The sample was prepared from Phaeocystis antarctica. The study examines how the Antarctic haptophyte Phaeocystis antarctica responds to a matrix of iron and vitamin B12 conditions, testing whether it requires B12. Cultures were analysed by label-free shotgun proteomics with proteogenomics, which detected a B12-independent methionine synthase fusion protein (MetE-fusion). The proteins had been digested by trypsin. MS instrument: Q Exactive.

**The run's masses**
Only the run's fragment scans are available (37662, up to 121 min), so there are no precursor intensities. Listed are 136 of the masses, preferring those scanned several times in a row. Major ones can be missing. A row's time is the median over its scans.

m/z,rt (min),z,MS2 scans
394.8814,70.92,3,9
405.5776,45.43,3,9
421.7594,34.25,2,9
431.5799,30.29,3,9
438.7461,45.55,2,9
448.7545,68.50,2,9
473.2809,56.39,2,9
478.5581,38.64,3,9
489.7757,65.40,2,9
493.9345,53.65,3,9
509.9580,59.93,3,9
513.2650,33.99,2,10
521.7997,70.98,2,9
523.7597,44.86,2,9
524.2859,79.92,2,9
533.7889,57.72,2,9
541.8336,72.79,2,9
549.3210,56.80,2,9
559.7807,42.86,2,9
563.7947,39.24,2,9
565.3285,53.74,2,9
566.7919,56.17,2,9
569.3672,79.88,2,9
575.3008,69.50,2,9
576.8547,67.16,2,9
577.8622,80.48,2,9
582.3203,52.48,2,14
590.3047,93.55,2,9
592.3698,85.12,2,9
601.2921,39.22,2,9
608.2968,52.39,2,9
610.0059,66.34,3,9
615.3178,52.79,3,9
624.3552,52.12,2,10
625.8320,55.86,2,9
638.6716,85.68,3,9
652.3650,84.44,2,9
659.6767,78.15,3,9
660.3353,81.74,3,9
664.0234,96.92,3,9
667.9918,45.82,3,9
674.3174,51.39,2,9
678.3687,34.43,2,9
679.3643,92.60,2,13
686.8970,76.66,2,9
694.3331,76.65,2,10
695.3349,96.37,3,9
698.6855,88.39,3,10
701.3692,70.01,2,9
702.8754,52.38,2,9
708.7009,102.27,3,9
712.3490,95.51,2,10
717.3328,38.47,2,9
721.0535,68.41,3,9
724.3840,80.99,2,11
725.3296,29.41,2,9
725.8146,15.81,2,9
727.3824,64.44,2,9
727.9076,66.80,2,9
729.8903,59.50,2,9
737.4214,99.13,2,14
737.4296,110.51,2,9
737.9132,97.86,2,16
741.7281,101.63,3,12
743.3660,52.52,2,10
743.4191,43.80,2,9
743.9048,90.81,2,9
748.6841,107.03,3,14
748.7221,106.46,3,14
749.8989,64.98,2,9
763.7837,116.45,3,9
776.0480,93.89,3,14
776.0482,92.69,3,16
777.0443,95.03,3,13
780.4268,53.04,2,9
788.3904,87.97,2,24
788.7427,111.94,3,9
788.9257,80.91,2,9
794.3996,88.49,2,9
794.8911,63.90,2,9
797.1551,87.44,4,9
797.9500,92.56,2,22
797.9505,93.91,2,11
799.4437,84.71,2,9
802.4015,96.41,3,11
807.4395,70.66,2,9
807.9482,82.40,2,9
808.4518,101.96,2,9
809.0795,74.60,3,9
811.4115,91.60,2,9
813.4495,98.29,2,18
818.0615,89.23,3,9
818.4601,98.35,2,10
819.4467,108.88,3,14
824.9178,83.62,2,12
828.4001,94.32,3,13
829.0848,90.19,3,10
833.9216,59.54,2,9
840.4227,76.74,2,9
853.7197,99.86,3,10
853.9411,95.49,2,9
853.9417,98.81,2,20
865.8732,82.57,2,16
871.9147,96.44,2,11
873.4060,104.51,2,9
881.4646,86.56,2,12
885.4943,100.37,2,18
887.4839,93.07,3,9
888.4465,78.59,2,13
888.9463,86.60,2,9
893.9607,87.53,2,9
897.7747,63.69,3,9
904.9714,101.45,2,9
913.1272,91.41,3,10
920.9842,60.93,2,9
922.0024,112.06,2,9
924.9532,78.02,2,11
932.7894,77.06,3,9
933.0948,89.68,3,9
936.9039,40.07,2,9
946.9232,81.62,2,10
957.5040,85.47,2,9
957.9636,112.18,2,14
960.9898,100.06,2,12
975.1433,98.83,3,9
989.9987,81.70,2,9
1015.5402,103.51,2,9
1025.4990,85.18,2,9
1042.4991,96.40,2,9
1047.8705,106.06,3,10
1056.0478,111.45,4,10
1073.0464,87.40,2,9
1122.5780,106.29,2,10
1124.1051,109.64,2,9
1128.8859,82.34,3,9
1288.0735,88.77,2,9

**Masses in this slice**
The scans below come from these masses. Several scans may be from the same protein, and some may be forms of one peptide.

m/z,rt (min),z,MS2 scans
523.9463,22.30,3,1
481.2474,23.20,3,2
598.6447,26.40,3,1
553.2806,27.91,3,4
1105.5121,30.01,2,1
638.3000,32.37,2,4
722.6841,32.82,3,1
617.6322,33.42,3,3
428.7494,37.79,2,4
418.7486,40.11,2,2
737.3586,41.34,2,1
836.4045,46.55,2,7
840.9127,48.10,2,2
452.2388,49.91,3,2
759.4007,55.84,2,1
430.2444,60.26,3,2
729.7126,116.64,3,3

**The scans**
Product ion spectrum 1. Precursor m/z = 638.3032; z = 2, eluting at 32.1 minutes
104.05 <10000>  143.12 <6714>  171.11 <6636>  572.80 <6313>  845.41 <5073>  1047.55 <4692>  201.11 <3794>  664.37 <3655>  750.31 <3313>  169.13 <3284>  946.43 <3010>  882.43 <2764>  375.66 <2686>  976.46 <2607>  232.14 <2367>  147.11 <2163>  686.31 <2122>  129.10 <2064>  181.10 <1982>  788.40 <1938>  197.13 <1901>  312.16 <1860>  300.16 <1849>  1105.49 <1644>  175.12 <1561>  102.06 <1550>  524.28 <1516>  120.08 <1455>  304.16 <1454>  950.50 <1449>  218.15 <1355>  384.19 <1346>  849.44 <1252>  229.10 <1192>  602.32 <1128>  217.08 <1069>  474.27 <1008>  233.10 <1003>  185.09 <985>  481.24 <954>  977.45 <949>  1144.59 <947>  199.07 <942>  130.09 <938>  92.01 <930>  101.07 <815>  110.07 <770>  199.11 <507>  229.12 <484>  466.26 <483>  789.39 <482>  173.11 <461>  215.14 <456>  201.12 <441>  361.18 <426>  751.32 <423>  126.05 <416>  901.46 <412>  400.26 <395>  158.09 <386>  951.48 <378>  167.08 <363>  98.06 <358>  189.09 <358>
Fragment assignments: {"y1 +R": 175.12, "y2 +G": 232.14, "y3 +E": 361.18, "y4 +L": 474.27, "y5 +Q": 602.32, "y8 +GGE": 845.41, "y9 +M": 976.46, "y10 +E": 1105.49, "b2 +AV": 171.11, "b3 +E": 300.16, "y1-NH3": 158.09, "a2": 143.12, "immonium Q": 101.07, "immonium E": 102.06, "immonium M": 104.05}
Top hit: AVEMGGEQLEGR
How sure: confident
Protein: RRM domain-containing protein (PANT1444_LOCUS19668, A0A7S0I2A3)

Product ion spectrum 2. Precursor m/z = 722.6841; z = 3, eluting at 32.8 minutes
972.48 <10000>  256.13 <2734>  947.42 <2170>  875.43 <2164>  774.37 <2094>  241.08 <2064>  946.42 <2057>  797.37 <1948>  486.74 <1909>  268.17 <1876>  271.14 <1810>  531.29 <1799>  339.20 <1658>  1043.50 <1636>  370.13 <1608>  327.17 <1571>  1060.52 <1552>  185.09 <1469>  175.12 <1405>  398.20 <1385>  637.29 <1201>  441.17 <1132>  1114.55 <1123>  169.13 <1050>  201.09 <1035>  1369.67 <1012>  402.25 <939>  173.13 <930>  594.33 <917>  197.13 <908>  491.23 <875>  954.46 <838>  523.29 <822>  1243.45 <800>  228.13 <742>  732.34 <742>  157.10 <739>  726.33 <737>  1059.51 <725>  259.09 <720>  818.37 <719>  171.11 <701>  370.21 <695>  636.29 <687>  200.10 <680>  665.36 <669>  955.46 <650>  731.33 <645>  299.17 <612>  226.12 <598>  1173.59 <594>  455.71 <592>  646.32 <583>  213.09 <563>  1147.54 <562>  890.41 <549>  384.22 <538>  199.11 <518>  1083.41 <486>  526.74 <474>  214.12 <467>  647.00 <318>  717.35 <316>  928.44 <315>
Fragment assignments: {"y1 +R": 175.12, "y3 +QV": 402.25, "y4 +E": 531.29, "y5 +D": 646.32, "y6 +A": 717.35, "y7 +G": 774.37, "y8 +T": 875.43, "y9 +P": 972.48, "y9++": 486.74, "y10 +A": 1043.50, "y11 +A": 1114.55, "y14 +P(+15.99)AA": 1369.67, "b2 +EE": 259.09, "b7": 726.33, "b8 +A": 797.37, "y9-NH3": 955.46, "b2-H2O": 241.08, "b3-H2O": 370.13, "b4-H2O": 441.17, "internal AP(+15.99)-CO": 157.10, "internal PV-CO": 169.13, "internal VA": 171.11, "internal AP(+15.99)": 185.09, "internal PV": 197.13, "internal PT": 199.11, "internal EA": 201.09, "internal AAA": 214.12, "internal QV": 228.13, "internal AAP(+15.99)": 256.13, "internal APV": 268.17, "internal AAP(+15.99)A": 327.17, "internal APVA": 339.20, "internal P(+15.99)AAAA": 398.20, "internal PVAAP(+15.99)A": 523.29}
Top hit: EEEAPVAAP(+15.99)AAAAPTGADEQVR
How sure: likely
Protein: RRM domain-containing protein (PANT1444_LOCUS19668, A0A7S0I2A3), if the peptide is right

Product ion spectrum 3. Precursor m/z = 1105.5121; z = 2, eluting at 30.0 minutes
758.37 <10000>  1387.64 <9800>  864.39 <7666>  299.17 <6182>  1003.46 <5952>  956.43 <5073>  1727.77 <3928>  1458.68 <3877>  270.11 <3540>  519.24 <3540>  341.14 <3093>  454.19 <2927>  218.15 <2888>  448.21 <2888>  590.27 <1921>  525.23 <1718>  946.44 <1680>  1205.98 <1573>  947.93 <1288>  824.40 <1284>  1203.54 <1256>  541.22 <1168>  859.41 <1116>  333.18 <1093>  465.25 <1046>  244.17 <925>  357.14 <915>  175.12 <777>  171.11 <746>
Fragment assignments: {"y2 +AK": 218.15, "y3 +D": 333.18, "y4 +D": 448.21, "y5 +A": 519.24, "y6 +A": 590.27, "y8 +PA": 758.37, "y9 +T": 859.41, "y10 +S": 946.44, "y11 +G": 1003.46, "y13 +AE": 1203.54, "y15 +PS": 1387.64, "y16 +A": 1458.68, "y19 +PGD": 1727.77, "y19++": 864.39, "y21++ +PS": 956.43, "b2 +LG": 171.11, "b3 +Q": 299.17, "y21-NH3++": 947.93, "b5-H2O": 465.25, "internal PGD": 270.11, "internal PGDA": 341.14, "internal SPGD": 357.14, "internal PSPGD": 454.19, "internal PSPGDA": 525.23, "internal PAAADD": 541.22}
Top hit: LGQPSPGDAPSAEGSTPAAADDAK
How sure: confident
Protein: Uncharacterized protein (PANT1444_LOCUS16480, A0A7S0F2U2)

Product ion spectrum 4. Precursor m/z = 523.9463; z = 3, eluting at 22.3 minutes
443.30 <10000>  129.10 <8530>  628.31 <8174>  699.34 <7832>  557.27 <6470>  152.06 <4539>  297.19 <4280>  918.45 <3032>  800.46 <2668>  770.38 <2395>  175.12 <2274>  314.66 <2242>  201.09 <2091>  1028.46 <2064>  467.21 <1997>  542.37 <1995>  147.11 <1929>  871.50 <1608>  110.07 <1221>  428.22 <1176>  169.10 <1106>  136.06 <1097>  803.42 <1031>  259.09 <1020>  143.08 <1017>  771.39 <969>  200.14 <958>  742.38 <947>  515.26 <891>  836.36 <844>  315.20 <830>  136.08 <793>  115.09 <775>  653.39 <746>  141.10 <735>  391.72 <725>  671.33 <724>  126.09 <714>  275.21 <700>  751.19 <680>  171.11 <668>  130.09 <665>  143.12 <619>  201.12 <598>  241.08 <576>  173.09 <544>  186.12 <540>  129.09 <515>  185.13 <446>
Fragment assignments: {"y1 +K": 147.11, "y2 +K": 275.21, "y4 +PA": 443.30, "y5 +V": 542.37, "y7 +EE": 800.46, "y8 +A": 871.50, "b4": 428.22, "b5 +E": 557.27, "b6 +A": 628.31, "b6++": 314.66, "b7 +A": 699.34, "b8 +A": 770.38, "b10 +EE": 1028.46, "y1-H2O": 129.10, "y1-NH3": 130.09, "y6-H2O": 653.39, "y7-H2O++": 391.72, "a8": 742.38, "internal AA-CO": 115.09, "internal PA-CO": 141.10, "internal AA": 143.08, "internal PA": 169.10, "internal AE-CO": 173.09, "internal AK": 200.14, "internal AE": 201.09, "internal EE-H2O": 241.08, "internal EE": 259.09, "internal PAK": 297.19}
Top hit: RAAEEAAAEEVPAKK
How sure: confident
Protein: RRM domain-containing protein (PANT1444_LOCUS19668, A0A7S0I2A3)

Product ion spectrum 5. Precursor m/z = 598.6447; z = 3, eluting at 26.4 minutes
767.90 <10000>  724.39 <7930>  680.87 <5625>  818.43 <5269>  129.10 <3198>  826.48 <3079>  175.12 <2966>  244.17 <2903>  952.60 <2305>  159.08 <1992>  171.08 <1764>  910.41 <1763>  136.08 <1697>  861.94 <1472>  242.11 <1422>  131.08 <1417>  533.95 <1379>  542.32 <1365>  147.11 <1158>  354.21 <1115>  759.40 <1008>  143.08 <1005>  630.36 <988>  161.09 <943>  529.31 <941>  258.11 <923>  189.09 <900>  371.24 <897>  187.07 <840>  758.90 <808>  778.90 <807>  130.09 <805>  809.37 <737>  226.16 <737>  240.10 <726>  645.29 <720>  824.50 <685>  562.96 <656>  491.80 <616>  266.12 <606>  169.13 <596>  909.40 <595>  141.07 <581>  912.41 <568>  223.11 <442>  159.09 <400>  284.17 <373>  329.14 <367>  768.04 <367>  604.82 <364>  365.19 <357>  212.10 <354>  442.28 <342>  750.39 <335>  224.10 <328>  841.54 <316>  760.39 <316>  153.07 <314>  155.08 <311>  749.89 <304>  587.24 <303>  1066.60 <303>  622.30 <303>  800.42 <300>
Fragment assignments: {"y1 +R": 175.12, "y3 +PV": 371.24, "y4 +A": 442.28, "y5 +S": 529.31, "y6 +T": 630.36, "y8 +PV": 826.48, "y9++ +R": 491.80, "y10++ +T": 542.32, "y12++ +YN": 680.87, "y13++ +S": 724.39, "y14++ +S": 767.90, "y15++ +T": 818.43, "y16++ +S": 861.94, "b2 +AS": 159.08, "y3-NH3": 354.21, "y10-NH3": 1066.60, "y14-H2O++": 758.90, "y14-NH3++": 759.40, "b2-H2O": 141.07, "b3-H2O": 242.11, "b4-H2O": 329.14, "a2": 131.08, "internal ST-CO": 161.09, "internal ST-H2O": 171.08, "internal ST": 189.09, "immonium Y": 136.08}
Top hit: ASTSSYNTRPVTSAPVR
How sure: confident
Protein: Tudor-knot domain-containing protein (PANT1444_LOCUS22050, A0A7S0I6H7)

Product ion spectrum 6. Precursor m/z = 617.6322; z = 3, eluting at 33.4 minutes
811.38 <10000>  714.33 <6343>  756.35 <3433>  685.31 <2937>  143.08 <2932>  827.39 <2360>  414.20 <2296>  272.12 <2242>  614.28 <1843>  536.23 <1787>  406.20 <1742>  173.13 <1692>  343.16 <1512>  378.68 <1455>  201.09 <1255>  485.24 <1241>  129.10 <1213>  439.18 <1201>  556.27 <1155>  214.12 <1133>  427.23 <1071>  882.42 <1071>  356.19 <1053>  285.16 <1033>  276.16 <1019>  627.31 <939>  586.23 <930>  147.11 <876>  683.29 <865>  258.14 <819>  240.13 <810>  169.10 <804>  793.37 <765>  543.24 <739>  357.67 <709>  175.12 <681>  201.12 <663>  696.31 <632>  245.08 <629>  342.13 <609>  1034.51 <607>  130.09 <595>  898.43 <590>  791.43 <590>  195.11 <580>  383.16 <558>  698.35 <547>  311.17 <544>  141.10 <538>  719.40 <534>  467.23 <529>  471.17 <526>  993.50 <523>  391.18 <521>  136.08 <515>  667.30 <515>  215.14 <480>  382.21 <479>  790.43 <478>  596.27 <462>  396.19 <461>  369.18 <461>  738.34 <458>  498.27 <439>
Fragment assignments: {"y1 +K": 147.11, "y2 +E": 276.16, "y3 +D": 391.18, "y6 +PPE": 714.33, "y6++": 357.67, "y7 +P": 811.38, "y7++": 406.20, "y8 +A": 882.42, "b2 +AA": 143.08, "b3 +E": 272.12, "b4 +A": 343.16, "b6 +EA": 543.24, "b7 +A": 614.28, "b8 +A": 685.31, "b9 +A": 756.35, "b10 +A": 827.39, "b11 +A": 898.43, "y1-H2O": 129.10, "y1-NH3": 130.09, "y2-H2O": 258.14, "y6-H2O": 696.31, "y7-H2O": 793.37, "b7-H2O": 596.27, "b8-H2O": 667.30, "b9-H2O": 738.34, "internal AP-CO": 141.10, "internal AP": 169.10, "internal PP": 195.11, "internal AE": 201.09, "internal AAA": 214.12, "internal AAP": 240.13, "internal ED": 245.08, "internal AAAA": 285.16, "internal AAAP": 311.17, "internal PED": 342.13, "internal PPED": 439.18, "internal PEDE": 471.17, "internal PPPED": 536.23}
Top hit: AAEAEAAAAAAAAPPPEDEK
How sure: confident
Protein: RRM domain-containing protein (PANT1444_LOCUS19668, A0A7S0I2A3)

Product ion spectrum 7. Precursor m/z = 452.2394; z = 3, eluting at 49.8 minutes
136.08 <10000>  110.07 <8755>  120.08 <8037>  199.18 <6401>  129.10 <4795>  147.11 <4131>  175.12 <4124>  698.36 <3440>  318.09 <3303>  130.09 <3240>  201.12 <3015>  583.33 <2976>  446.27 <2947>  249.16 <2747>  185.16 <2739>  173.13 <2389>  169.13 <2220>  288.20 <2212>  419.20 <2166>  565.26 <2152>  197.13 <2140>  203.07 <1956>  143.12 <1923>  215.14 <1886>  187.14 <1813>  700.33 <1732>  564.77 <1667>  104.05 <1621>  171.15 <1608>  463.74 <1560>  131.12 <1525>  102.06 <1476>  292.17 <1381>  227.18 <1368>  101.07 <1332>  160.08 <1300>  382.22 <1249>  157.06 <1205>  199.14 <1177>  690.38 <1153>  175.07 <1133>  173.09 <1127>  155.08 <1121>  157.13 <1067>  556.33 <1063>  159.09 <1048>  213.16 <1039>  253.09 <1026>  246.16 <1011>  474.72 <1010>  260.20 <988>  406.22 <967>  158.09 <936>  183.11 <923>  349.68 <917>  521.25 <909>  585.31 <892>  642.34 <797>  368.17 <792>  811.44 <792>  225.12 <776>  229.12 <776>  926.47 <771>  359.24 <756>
Fragment assignments: {"y1 +R": 175.12, "y2 +A": 246.16, "y3 +L": 359.24, "y4 +S": 446.27, "y5 +H": 583.33, "y5++": 292.17, "y6 +D": 698.36, "y6++": 349.68, "y7 +L": 811.44, "y7++": 406.22, "y8 +D": 926.47, "y8++": 463.74, "y9++ +D": 521.25, "y10++ +S": 564.77, "b2 +LL": 227.18, "y1-NH3": 158.09, "a2": 199.18, "internal SDD": 318.09, "immonium H": 110.07}
Top hit: LLSDDLDHSLAR
How sure: confident
Protein: Uncharacterized protein (PANT1444_LOCUS3506, A0A7S0E563)

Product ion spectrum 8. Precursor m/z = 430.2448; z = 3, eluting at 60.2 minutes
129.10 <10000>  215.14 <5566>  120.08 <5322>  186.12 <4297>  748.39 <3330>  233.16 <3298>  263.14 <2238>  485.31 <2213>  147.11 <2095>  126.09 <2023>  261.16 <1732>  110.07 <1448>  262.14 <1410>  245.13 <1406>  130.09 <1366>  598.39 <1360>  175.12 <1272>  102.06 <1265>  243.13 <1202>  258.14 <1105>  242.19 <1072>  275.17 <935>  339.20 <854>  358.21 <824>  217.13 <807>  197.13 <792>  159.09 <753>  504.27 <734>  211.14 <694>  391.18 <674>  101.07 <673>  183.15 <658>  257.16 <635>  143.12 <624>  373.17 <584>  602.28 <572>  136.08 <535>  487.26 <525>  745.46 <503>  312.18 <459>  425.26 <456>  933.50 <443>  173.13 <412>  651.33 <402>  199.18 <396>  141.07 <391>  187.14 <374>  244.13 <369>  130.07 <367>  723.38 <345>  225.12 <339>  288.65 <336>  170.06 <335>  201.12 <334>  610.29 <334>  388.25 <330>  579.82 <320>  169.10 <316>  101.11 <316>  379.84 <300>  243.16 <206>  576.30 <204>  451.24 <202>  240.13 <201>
Fragment assignments: {"y1 +K": 147.11, "y2 +D": 262.14, "y3 +E": 391.18, "y4 +L": 504.27, "y5 +F": 651.33, "y6 +P": 748.39, "y8 +GK": 933.50, "b2 +LE": 243.13, "y1-H2O": 129.10, "y1-NH3": 130.09, "y2-H2O": 244.13, "y3-H2O": 373.17, "b2-H2O": 225.12, "a2": 215.14, "internal PFL": 358.21, "internal PFLE": 487.26, "internal PFLED": 602.28, "immonium K": 101.11, "immonium E": 102.06, "immonium F": 120.08}
Top hit: LELGKPFLEDK
How sure: confident
Protein: Ribosomal protein L21 (rpl21, G9FIE2)

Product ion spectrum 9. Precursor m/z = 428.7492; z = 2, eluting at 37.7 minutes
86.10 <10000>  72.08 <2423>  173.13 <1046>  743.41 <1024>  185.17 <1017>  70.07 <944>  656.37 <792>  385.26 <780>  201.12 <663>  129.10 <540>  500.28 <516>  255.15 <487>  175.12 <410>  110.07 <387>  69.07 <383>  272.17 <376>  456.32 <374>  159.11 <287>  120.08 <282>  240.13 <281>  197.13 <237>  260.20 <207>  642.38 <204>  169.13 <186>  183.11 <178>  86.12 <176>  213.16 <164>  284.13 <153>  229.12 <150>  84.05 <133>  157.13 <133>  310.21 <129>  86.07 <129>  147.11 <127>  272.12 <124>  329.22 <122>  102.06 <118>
Fragment assignments: {"y1 +R": 175.12, "y2 +P": 272.17, "y3 +L": 385.26, "y4 +D": 500.28, "y6 +GV": 656.37, "y7 +S": 743.41, "b2 +IS": 201.12, "y2-NH3": 255.15, "b2-H2O": 183.11, "b3-H2O": 240.13, "a2": 173.13, "internal DL": 229.12, "internal GVD": 272.12, "immonium P": 70.07, "immonium V": 72.08, "immonium L/I": 86.10}
Top hit: ISGVDLPR
How sure: confident
Protein: Ribosomal protein S13 (rps13, G9FI79)

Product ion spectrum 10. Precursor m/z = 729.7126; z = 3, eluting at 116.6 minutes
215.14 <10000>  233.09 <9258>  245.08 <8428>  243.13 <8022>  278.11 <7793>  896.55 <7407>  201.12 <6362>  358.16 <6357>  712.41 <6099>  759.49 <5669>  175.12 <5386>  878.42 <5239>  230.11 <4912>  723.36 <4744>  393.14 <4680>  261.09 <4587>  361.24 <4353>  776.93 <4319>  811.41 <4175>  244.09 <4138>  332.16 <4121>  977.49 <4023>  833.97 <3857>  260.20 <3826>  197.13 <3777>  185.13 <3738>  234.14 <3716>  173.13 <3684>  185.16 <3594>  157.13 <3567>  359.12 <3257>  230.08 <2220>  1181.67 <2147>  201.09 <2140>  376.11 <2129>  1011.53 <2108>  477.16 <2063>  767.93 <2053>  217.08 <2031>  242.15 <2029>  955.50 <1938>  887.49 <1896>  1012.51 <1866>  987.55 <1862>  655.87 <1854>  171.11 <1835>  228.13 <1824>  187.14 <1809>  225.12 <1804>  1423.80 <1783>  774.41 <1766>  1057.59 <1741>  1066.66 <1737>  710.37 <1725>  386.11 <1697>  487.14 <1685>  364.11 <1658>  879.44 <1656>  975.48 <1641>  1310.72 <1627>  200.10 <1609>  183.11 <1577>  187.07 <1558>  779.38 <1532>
Fragment assignments: {"y2 +LK": 260.20, "y3 +T": 361.24, "y7": 759.49, "y8 +H": 896.55, "y10 +AV": 1066.66, "y11 +D": 1181.67, "y12 +E": 1310.72, "y12++": 655.87, "y13 +L": 1423.80, "y13++": 712.41, "y14++ +E": 776.93, "y17++ +DEL": 955.50, "y18++ +N": 1012.51, "b2 +YN": 278.11, "b3 +D": 393.14, "y14-H2O++": 767.93, "b2-NH3": 261.09, "b3-NH3": 376.11, "internal DEL": 358.16, "internal NDE": 359.12}
Top hit: YNDELELEDAVHTALLTLK
How sure: confident
Protein: Proteasome subunit alpha type (PANT1444_LOCUS12898, A0A7S0EX38)

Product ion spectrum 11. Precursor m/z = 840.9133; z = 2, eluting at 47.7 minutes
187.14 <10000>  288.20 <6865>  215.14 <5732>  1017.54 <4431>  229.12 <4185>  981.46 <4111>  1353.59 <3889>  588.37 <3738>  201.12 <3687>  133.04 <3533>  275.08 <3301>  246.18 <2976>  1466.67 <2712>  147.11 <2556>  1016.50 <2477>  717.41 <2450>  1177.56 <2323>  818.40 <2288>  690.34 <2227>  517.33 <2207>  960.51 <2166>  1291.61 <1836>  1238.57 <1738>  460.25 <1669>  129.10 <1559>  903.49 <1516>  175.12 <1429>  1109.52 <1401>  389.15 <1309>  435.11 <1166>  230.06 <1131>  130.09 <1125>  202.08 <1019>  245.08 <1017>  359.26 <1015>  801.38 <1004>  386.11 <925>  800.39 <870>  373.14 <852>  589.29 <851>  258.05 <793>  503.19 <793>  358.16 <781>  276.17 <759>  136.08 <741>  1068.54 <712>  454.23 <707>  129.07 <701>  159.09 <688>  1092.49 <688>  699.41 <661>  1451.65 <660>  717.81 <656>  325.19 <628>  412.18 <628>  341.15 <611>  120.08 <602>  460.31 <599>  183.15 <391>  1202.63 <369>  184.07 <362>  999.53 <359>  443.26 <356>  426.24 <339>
Fragment assignments: {"y1 +R": 175.12, "y2 +L": 288.20, "y4 +GD": 460.25, "y5 +E": 589.29, "y6 +T": 690.34, "y7 +Q": 818.40, "y8 +Y": 981.46, "y9 +Q": 1109.52, "y10 +E": 1238.57, "y11 +D": 1353.59, "y12 +I": 1466.67, "b2 +TI": 215.14, "y7-H2O": 800.39, "y7-NH3": 801.38, "y9-NH3": 1092.49, "a2": 187.14, "internal DE": 245.08, "internal IDE": 358.16, "internal DEQ": 373.14, "immonium Y": 136.08}
Top hit: TIIDEQYQTEGDLR
How sure: confident
Protein: Ribosomal protein S13 (rps13, G9FI79)
Probably co-isolated: VEC(+57.02)NC(+57.02)GGWEAGTIVK (2+), giving y1 147.11, b2 229.12, y2 246.18, y3 359.26, b3 389.15, y4 460.31, b4 503.19, y5 517.33, y6 588.37, y7 717.41, y8 903.49, y9 960.51, y10 1017.54, y11 1177.56, y12 1291.61, y13 1451.65

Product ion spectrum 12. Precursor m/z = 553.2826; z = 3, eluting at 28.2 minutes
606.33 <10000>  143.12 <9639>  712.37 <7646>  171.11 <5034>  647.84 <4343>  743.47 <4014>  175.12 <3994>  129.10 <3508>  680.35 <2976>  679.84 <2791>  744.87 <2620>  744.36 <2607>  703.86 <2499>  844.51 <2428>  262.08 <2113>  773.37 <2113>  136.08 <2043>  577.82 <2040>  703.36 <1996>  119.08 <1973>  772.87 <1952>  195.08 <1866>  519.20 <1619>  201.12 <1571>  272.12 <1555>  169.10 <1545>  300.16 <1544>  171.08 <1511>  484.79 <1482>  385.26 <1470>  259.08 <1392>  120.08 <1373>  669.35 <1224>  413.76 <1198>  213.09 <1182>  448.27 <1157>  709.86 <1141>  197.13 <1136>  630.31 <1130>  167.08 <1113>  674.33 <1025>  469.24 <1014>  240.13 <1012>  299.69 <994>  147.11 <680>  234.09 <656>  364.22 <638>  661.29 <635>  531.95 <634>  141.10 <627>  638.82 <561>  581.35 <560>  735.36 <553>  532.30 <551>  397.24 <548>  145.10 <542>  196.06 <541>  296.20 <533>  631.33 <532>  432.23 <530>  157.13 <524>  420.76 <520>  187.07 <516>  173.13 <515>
Against scan 1, the neutral mass is about 382.23 Da heavier. Shared peaks include scan 1's b2, b3 and y1.
Fragment assignments: {"y1 +R": 175.12, "y3 +PI": 385.26, "y5++ +GR": 299.69, "y6++ +E": 364.22, "y7++ +L": 420.76, "y8++ +Q": 484.79, "y10++ +GE": 577.82, "y11++ +G": 606.33, "y12++ +M(+15.99)": 679.84, "y13++ +E": 744.36, "b2 +AV": 171.11, "b3 +E": 300.16, "y5-NH3": 581.35, "y12-CH4SO++": 647.84, "y13-CH4SO++": 712.37, "y13-H2O++": 735.36, "a2": 143.12, "internal M(+15.99)GG": 262.08, "y12++ M+1": 680.35, "y13++ M+1": 744.87}
Top hit: AVEM(+15.99)GGEQLEGRPIR
How sure: confident
Protein: RRM domain-containing protein (PANT1444_LOCUS19668, A0A7S0I2A3)

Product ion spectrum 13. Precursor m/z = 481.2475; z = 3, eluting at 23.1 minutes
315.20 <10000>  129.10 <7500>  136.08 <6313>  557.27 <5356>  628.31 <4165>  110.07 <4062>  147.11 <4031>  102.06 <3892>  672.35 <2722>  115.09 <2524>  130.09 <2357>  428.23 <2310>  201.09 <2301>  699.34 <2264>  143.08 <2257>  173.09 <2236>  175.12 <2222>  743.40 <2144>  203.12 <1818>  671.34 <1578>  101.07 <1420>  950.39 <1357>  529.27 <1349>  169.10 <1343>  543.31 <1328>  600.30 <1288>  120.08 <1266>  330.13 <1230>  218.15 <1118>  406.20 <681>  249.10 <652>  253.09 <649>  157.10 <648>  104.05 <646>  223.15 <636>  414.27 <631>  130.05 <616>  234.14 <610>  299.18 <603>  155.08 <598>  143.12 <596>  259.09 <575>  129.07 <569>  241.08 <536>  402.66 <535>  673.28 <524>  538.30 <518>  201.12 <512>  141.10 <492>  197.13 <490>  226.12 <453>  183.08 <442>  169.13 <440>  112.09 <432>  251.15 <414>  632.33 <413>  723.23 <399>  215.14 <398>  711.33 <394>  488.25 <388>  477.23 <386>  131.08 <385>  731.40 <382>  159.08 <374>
Relative to scan 4, this peptide measures about 128.10 Da lighter. Shared peaks include scan 4's b4, b5, b6, b7 and y1. Shifted by that mass: scan 4's y4 to 315.20 (y3 here), y5 to 414.27 (y4 here), y7 to 672.35 (y6 here), y8 to 743.40 (y7 here).
Fragment assignments: {"y1 +K": 147.11, "y2 +A": 218.15, "y3 +P": 315.20, "y4 +V": 414.27, "y5 +E": 543.31, "y6 +E": 672.35, "y7 +A": 743.40, "b3 +RAA": 299.18, "b4 +E": 428.23, "b5 +E": 557.27, "b6 +A": 628.31, "b7 +A": 699.34, "y1-H2O": 129.10, "y1-NH3": 130.09, "y2-NH3": 201.12, "a5": 529.27, "internal AEE": 330.13, "immonium E": 102.06, "immonium R-NH3": 112.09}
Top hit: RAAEEAAAEEVPAK
How sure: confident
Protein: RRM domain-containing protein (PANT1444_LOCUS19668, A0A7S0I2A3)

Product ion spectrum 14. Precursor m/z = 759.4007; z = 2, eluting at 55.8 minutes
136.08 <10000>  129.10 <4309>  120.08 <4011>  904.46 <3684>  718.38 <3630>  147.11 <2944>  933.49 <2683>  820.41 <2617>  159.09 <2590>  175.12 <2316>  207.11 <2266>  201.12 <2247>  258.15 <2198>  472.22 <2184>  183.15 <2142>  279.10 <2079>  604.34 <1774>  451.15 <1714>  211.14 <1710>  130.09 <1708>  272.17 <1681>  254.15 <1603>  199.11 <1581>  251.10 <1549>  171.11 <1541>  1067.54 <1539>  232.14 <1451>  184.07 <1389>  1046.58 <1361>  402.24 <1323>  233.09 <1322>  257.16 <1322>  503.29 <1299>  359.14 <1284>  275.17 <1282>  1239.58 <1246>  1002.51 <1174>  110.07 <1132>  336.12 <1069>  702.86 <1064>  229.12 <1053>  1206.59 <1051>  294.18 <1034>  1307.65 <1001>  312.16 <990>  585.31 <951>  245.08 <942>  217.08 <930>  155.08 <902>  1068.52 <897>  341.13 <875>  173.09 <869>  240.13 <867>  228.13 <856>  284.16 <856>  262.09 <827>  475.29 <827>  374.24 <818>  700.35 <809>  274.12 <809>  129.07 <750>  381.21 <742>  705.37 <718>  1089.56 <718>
Fragment assignments: {"y1 +K": 147.11, "y2 +Q": 275.17, "y3 +V": 374.24, "y4 +T": 475.29, "y6 +ET": 705.37, "y7 +D": 820.41, "y8 +I": 933.49, "y9 +L": 1046.58, "y10 +C(+57.02)": 1206.59, "y11 +T": 1307.65, "y12++ +P": 702.86, "b2 +LP": 211.14, "b4 +TC(+57.02)": 472.22, "b5 +L": 585.31, "y1-H2O": 129.10, "y1-NH3": 130.09, "y2-H2O": 257.16, "y2-NH3": 258.15, "b3-H2O": 294.18, "a2": 183.15, "internal PTC(+57.02)-H2O": 341.13, "internal PTC(+57.02)": 359.14}
Top hit: LPTC(+57.02)LIDETTVQK
How sure: confident
Protein: Proteasome subunit alpha type (PANT1444_LOCUS12898, A0A7S0EX38)

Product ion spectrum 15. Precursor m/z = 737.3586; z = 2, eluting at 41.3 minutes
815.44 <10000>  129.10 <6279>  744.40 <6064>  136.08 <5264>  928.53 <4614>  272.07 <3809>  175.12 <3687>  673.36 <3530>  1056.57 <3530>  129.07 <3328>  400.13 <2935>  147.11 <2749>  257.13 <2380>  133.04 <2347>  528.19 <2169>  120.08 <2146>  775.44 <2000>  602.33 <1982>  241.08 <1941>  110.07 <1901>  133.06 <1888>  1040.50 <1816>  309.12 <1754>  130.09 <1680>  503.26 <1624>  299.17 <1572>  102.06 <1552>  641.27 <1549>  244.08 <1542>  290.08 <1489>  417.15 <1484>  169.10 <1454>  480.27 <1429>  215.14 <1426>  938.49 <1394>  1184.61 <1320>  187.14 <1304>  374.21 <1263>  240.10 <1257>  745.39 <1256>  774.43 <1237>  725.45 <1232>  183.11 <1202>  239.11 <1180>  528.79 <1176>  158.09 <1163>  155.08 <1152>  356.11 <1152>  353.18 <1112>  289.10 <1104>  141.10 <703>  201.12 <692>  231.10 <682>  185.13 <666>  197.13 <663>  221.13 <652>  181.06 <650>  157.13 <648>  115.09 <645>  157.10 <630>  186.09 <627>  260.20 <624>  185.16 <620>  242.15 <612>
Fragment assignments: {"y1 +R": 175.12, "y3 +QA": 374.21, "y4 +E": 503.26, "y5 +V": 602.33, "y6 +A": 673.36, "y7 +A": 744.40, "y8 +A": 815.44, "y9 +L": 928.53, "y10 +Q": 1056.57, "y10++": 528.79, "b2 +EC(+57.02)": 290.08, "y1-NH3": 158.09, "b2-H2O": 272.07, "b3-H2O": 400.13, "b4-H2O": 528.19, "b5-H2O": 641.27, "a1": 102.06, "internal LA-CO": 157.13, "internal LA": 185.13, "internal QL": 242.15, "internal QQ": 257.13, "internal C(+57.02)Q": 289.10, "internal C(+57.02)QQ": 417.15, "immonium C(cam)": 133.04}
Top hit: EC(+57.02)QQLAAAVEQAR
How sure: confident
Protein: Uncharacterized protein (PANT1444_LOCUS19397, A0A7S0NE73)

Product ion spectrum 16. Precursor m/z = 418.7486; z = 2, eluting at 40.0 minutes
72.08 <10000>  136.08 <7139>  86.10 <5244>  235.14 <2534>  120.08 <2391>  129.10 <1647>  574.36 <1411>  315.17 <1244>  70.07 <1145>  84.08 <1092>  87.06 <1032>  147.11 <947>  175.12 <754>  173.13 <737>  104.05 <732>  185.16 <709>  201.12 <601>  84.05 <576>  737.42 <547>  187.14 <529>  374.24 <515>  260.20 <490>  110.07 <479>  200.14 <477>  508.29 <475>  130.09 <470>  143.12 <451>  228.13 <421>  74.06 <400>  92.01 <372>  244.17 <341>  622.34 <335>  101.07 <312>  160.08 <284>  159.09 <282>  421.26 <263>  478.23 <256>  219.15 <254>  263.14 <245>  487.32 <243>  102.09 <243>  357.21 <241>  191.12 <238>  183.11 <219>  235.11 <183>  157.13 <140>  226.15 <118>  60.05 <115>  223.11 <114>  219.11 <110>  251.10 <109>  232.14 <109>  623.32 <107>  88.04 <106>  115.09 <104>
Fragment assignments: {"y1 +K": 147.11, "y2 +I": 260.20, "y3 +N": 374.24, "y4 +L": 487.32, "y4++": 244.17, "y5 +S": 574.36, "y6 +Y": 737.42, "b2 +VY": 263.14, "y1-H2O": 129.10, "y1-NH3": 130.09, "y3-NH3": 357.21, "a2": 235.14, "internal SL-CO": 173.13, "internal SL-H2O": 183.11, "internal LN-CO": 200.14, "internal SL": 201.12, "internal YS-CO": 223.11, "internal LN": 228.13, "internal YS": 251.10, "internal SLN": 315.17, "internal YSLN": 478.23, "immonium S": 60.05, "immonium V": 72.08, "immonium K-NH3": 84.08, "immonium L/I": 86.10, "immonium N": 87.06, "immonium Y": 136.08}
Top hit: VYSLNIK
How sure: confident
Protein: Ribosomal protein S13 (rps13, G9FI79)

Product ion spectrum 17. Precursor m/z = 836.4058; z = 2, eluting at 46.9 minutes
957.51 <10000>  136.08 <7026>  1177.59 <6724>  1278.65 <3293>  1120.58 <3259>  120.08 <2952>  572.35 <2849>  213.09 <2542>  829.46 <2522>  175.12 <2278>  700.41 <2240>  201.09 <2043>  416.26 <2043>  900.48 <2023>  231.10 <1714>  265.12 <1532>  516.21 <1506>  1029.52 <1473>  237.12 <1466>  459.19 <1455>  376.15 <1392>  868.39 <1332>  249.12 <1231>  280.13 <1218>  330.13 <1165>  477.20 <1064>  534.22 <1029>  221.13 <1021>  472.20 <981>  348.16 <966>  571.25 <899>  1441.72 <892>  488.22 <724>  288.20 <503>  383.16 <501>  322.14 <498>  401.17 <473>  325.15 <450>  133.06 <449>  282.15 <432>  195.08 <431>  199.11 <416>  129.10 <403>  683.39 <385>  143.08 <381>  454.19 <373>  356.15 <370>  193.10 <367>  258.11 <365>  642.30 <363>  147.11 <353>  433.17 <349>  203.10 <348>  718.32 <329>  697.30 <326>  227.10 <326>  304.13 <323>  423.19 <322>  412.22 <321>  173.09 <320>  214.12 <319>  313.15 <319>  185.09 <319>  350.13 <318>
Fragment assignments: -
Top hit: unknown

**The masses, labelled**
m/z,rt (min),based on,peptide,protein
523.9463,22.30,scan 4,RAAEEAAAEEVPAKK,RRM domain-containing protein (A0A7S0I2A3)
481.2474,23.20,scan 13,RAAEEAAAEEVPAK,RRM domain-containing protein (A0A7S0I2A3)
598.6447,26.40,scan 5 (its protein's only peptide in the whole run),ASTSSYNTRPVTSAPVR,Tudor-knot domain-containing protein (A0A7S0I6H7) (rests on one peptide)
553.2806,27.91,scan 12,AVEM(+15.99)GGEQLEGRPIR,RRM domain-containing protein (A0A7S0I2A3)
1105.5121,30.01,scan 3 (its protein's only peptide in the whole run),LGQPSPGDAPSAEGSTPAAADDAK,Uncharacterized protein (A0A7S0F2U2) (rests on one peptide)
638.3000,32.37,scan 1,AVEMGGEQLEGR,RRM domain-containing protein (A0A7S0I2A3)
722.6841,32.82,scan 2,EEEAPVAAP(+15.99)AAAAPTGADEQVR (uncertain),"RRM domain-containing protein (A0A7S0I2A3), if the peptide is right"
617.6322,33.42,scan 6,AAEAEAAAAAAAAPPPEDEK,RRM domain-containing protein (A0A7S0I2A3)
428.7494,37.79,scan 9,ISGVDLPR,rps13
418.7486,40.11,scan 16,VYSLNIK,rps13
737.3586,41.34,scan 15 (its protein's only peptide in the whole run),EC(+57.02)QQLAAAVEQAR,Uncharacterized protein (A0A7S0NE73) (rests on one peptide)
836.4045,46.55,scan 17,unlabelled,-
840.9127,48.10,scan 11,TIIDEQYQTEGDLR,rps13
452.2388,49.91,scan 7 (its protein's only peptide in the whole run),LLSDDLDHSLAR,Uncharacterized protein (A0A7S0E563) (rests on one peptide)
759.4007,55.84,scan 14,LPTC(+57.02)LIDETTVQK,Proteasome subunit alpha type (A0A7S0EX38)
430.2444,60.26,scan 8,LELGKPFLEDK,rpl21
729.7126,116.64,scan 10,YNDELELEDAVHTALLTLK,Proteasome subunit alpha type (A0A7S0EX38)

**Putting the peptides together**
- Scans 1, 4, 6, 12 and 13: 5 peptides of RRM domain-containing protein (PANT1444_LOCUS19668, A0A7S0I2A3). These scans cover residues 54-73, 84-98 and 383-397 of its 417 residues. Scan 2 may belong here too.
- Scans 9, 11 and 16: 3 peptides of Ribosomal protein S13 (rps13, G9FI79). These scans cover residues 4-11, 58-71 and 73-79 of its 124 residues.
- Scans 10 and 14: 2 peptides of Proteasome subunit alpha type (PANT1444_LOCUS12898, A0A7S0EX38). These scans cover residues 67-79 and 193-211 of its 250 residues.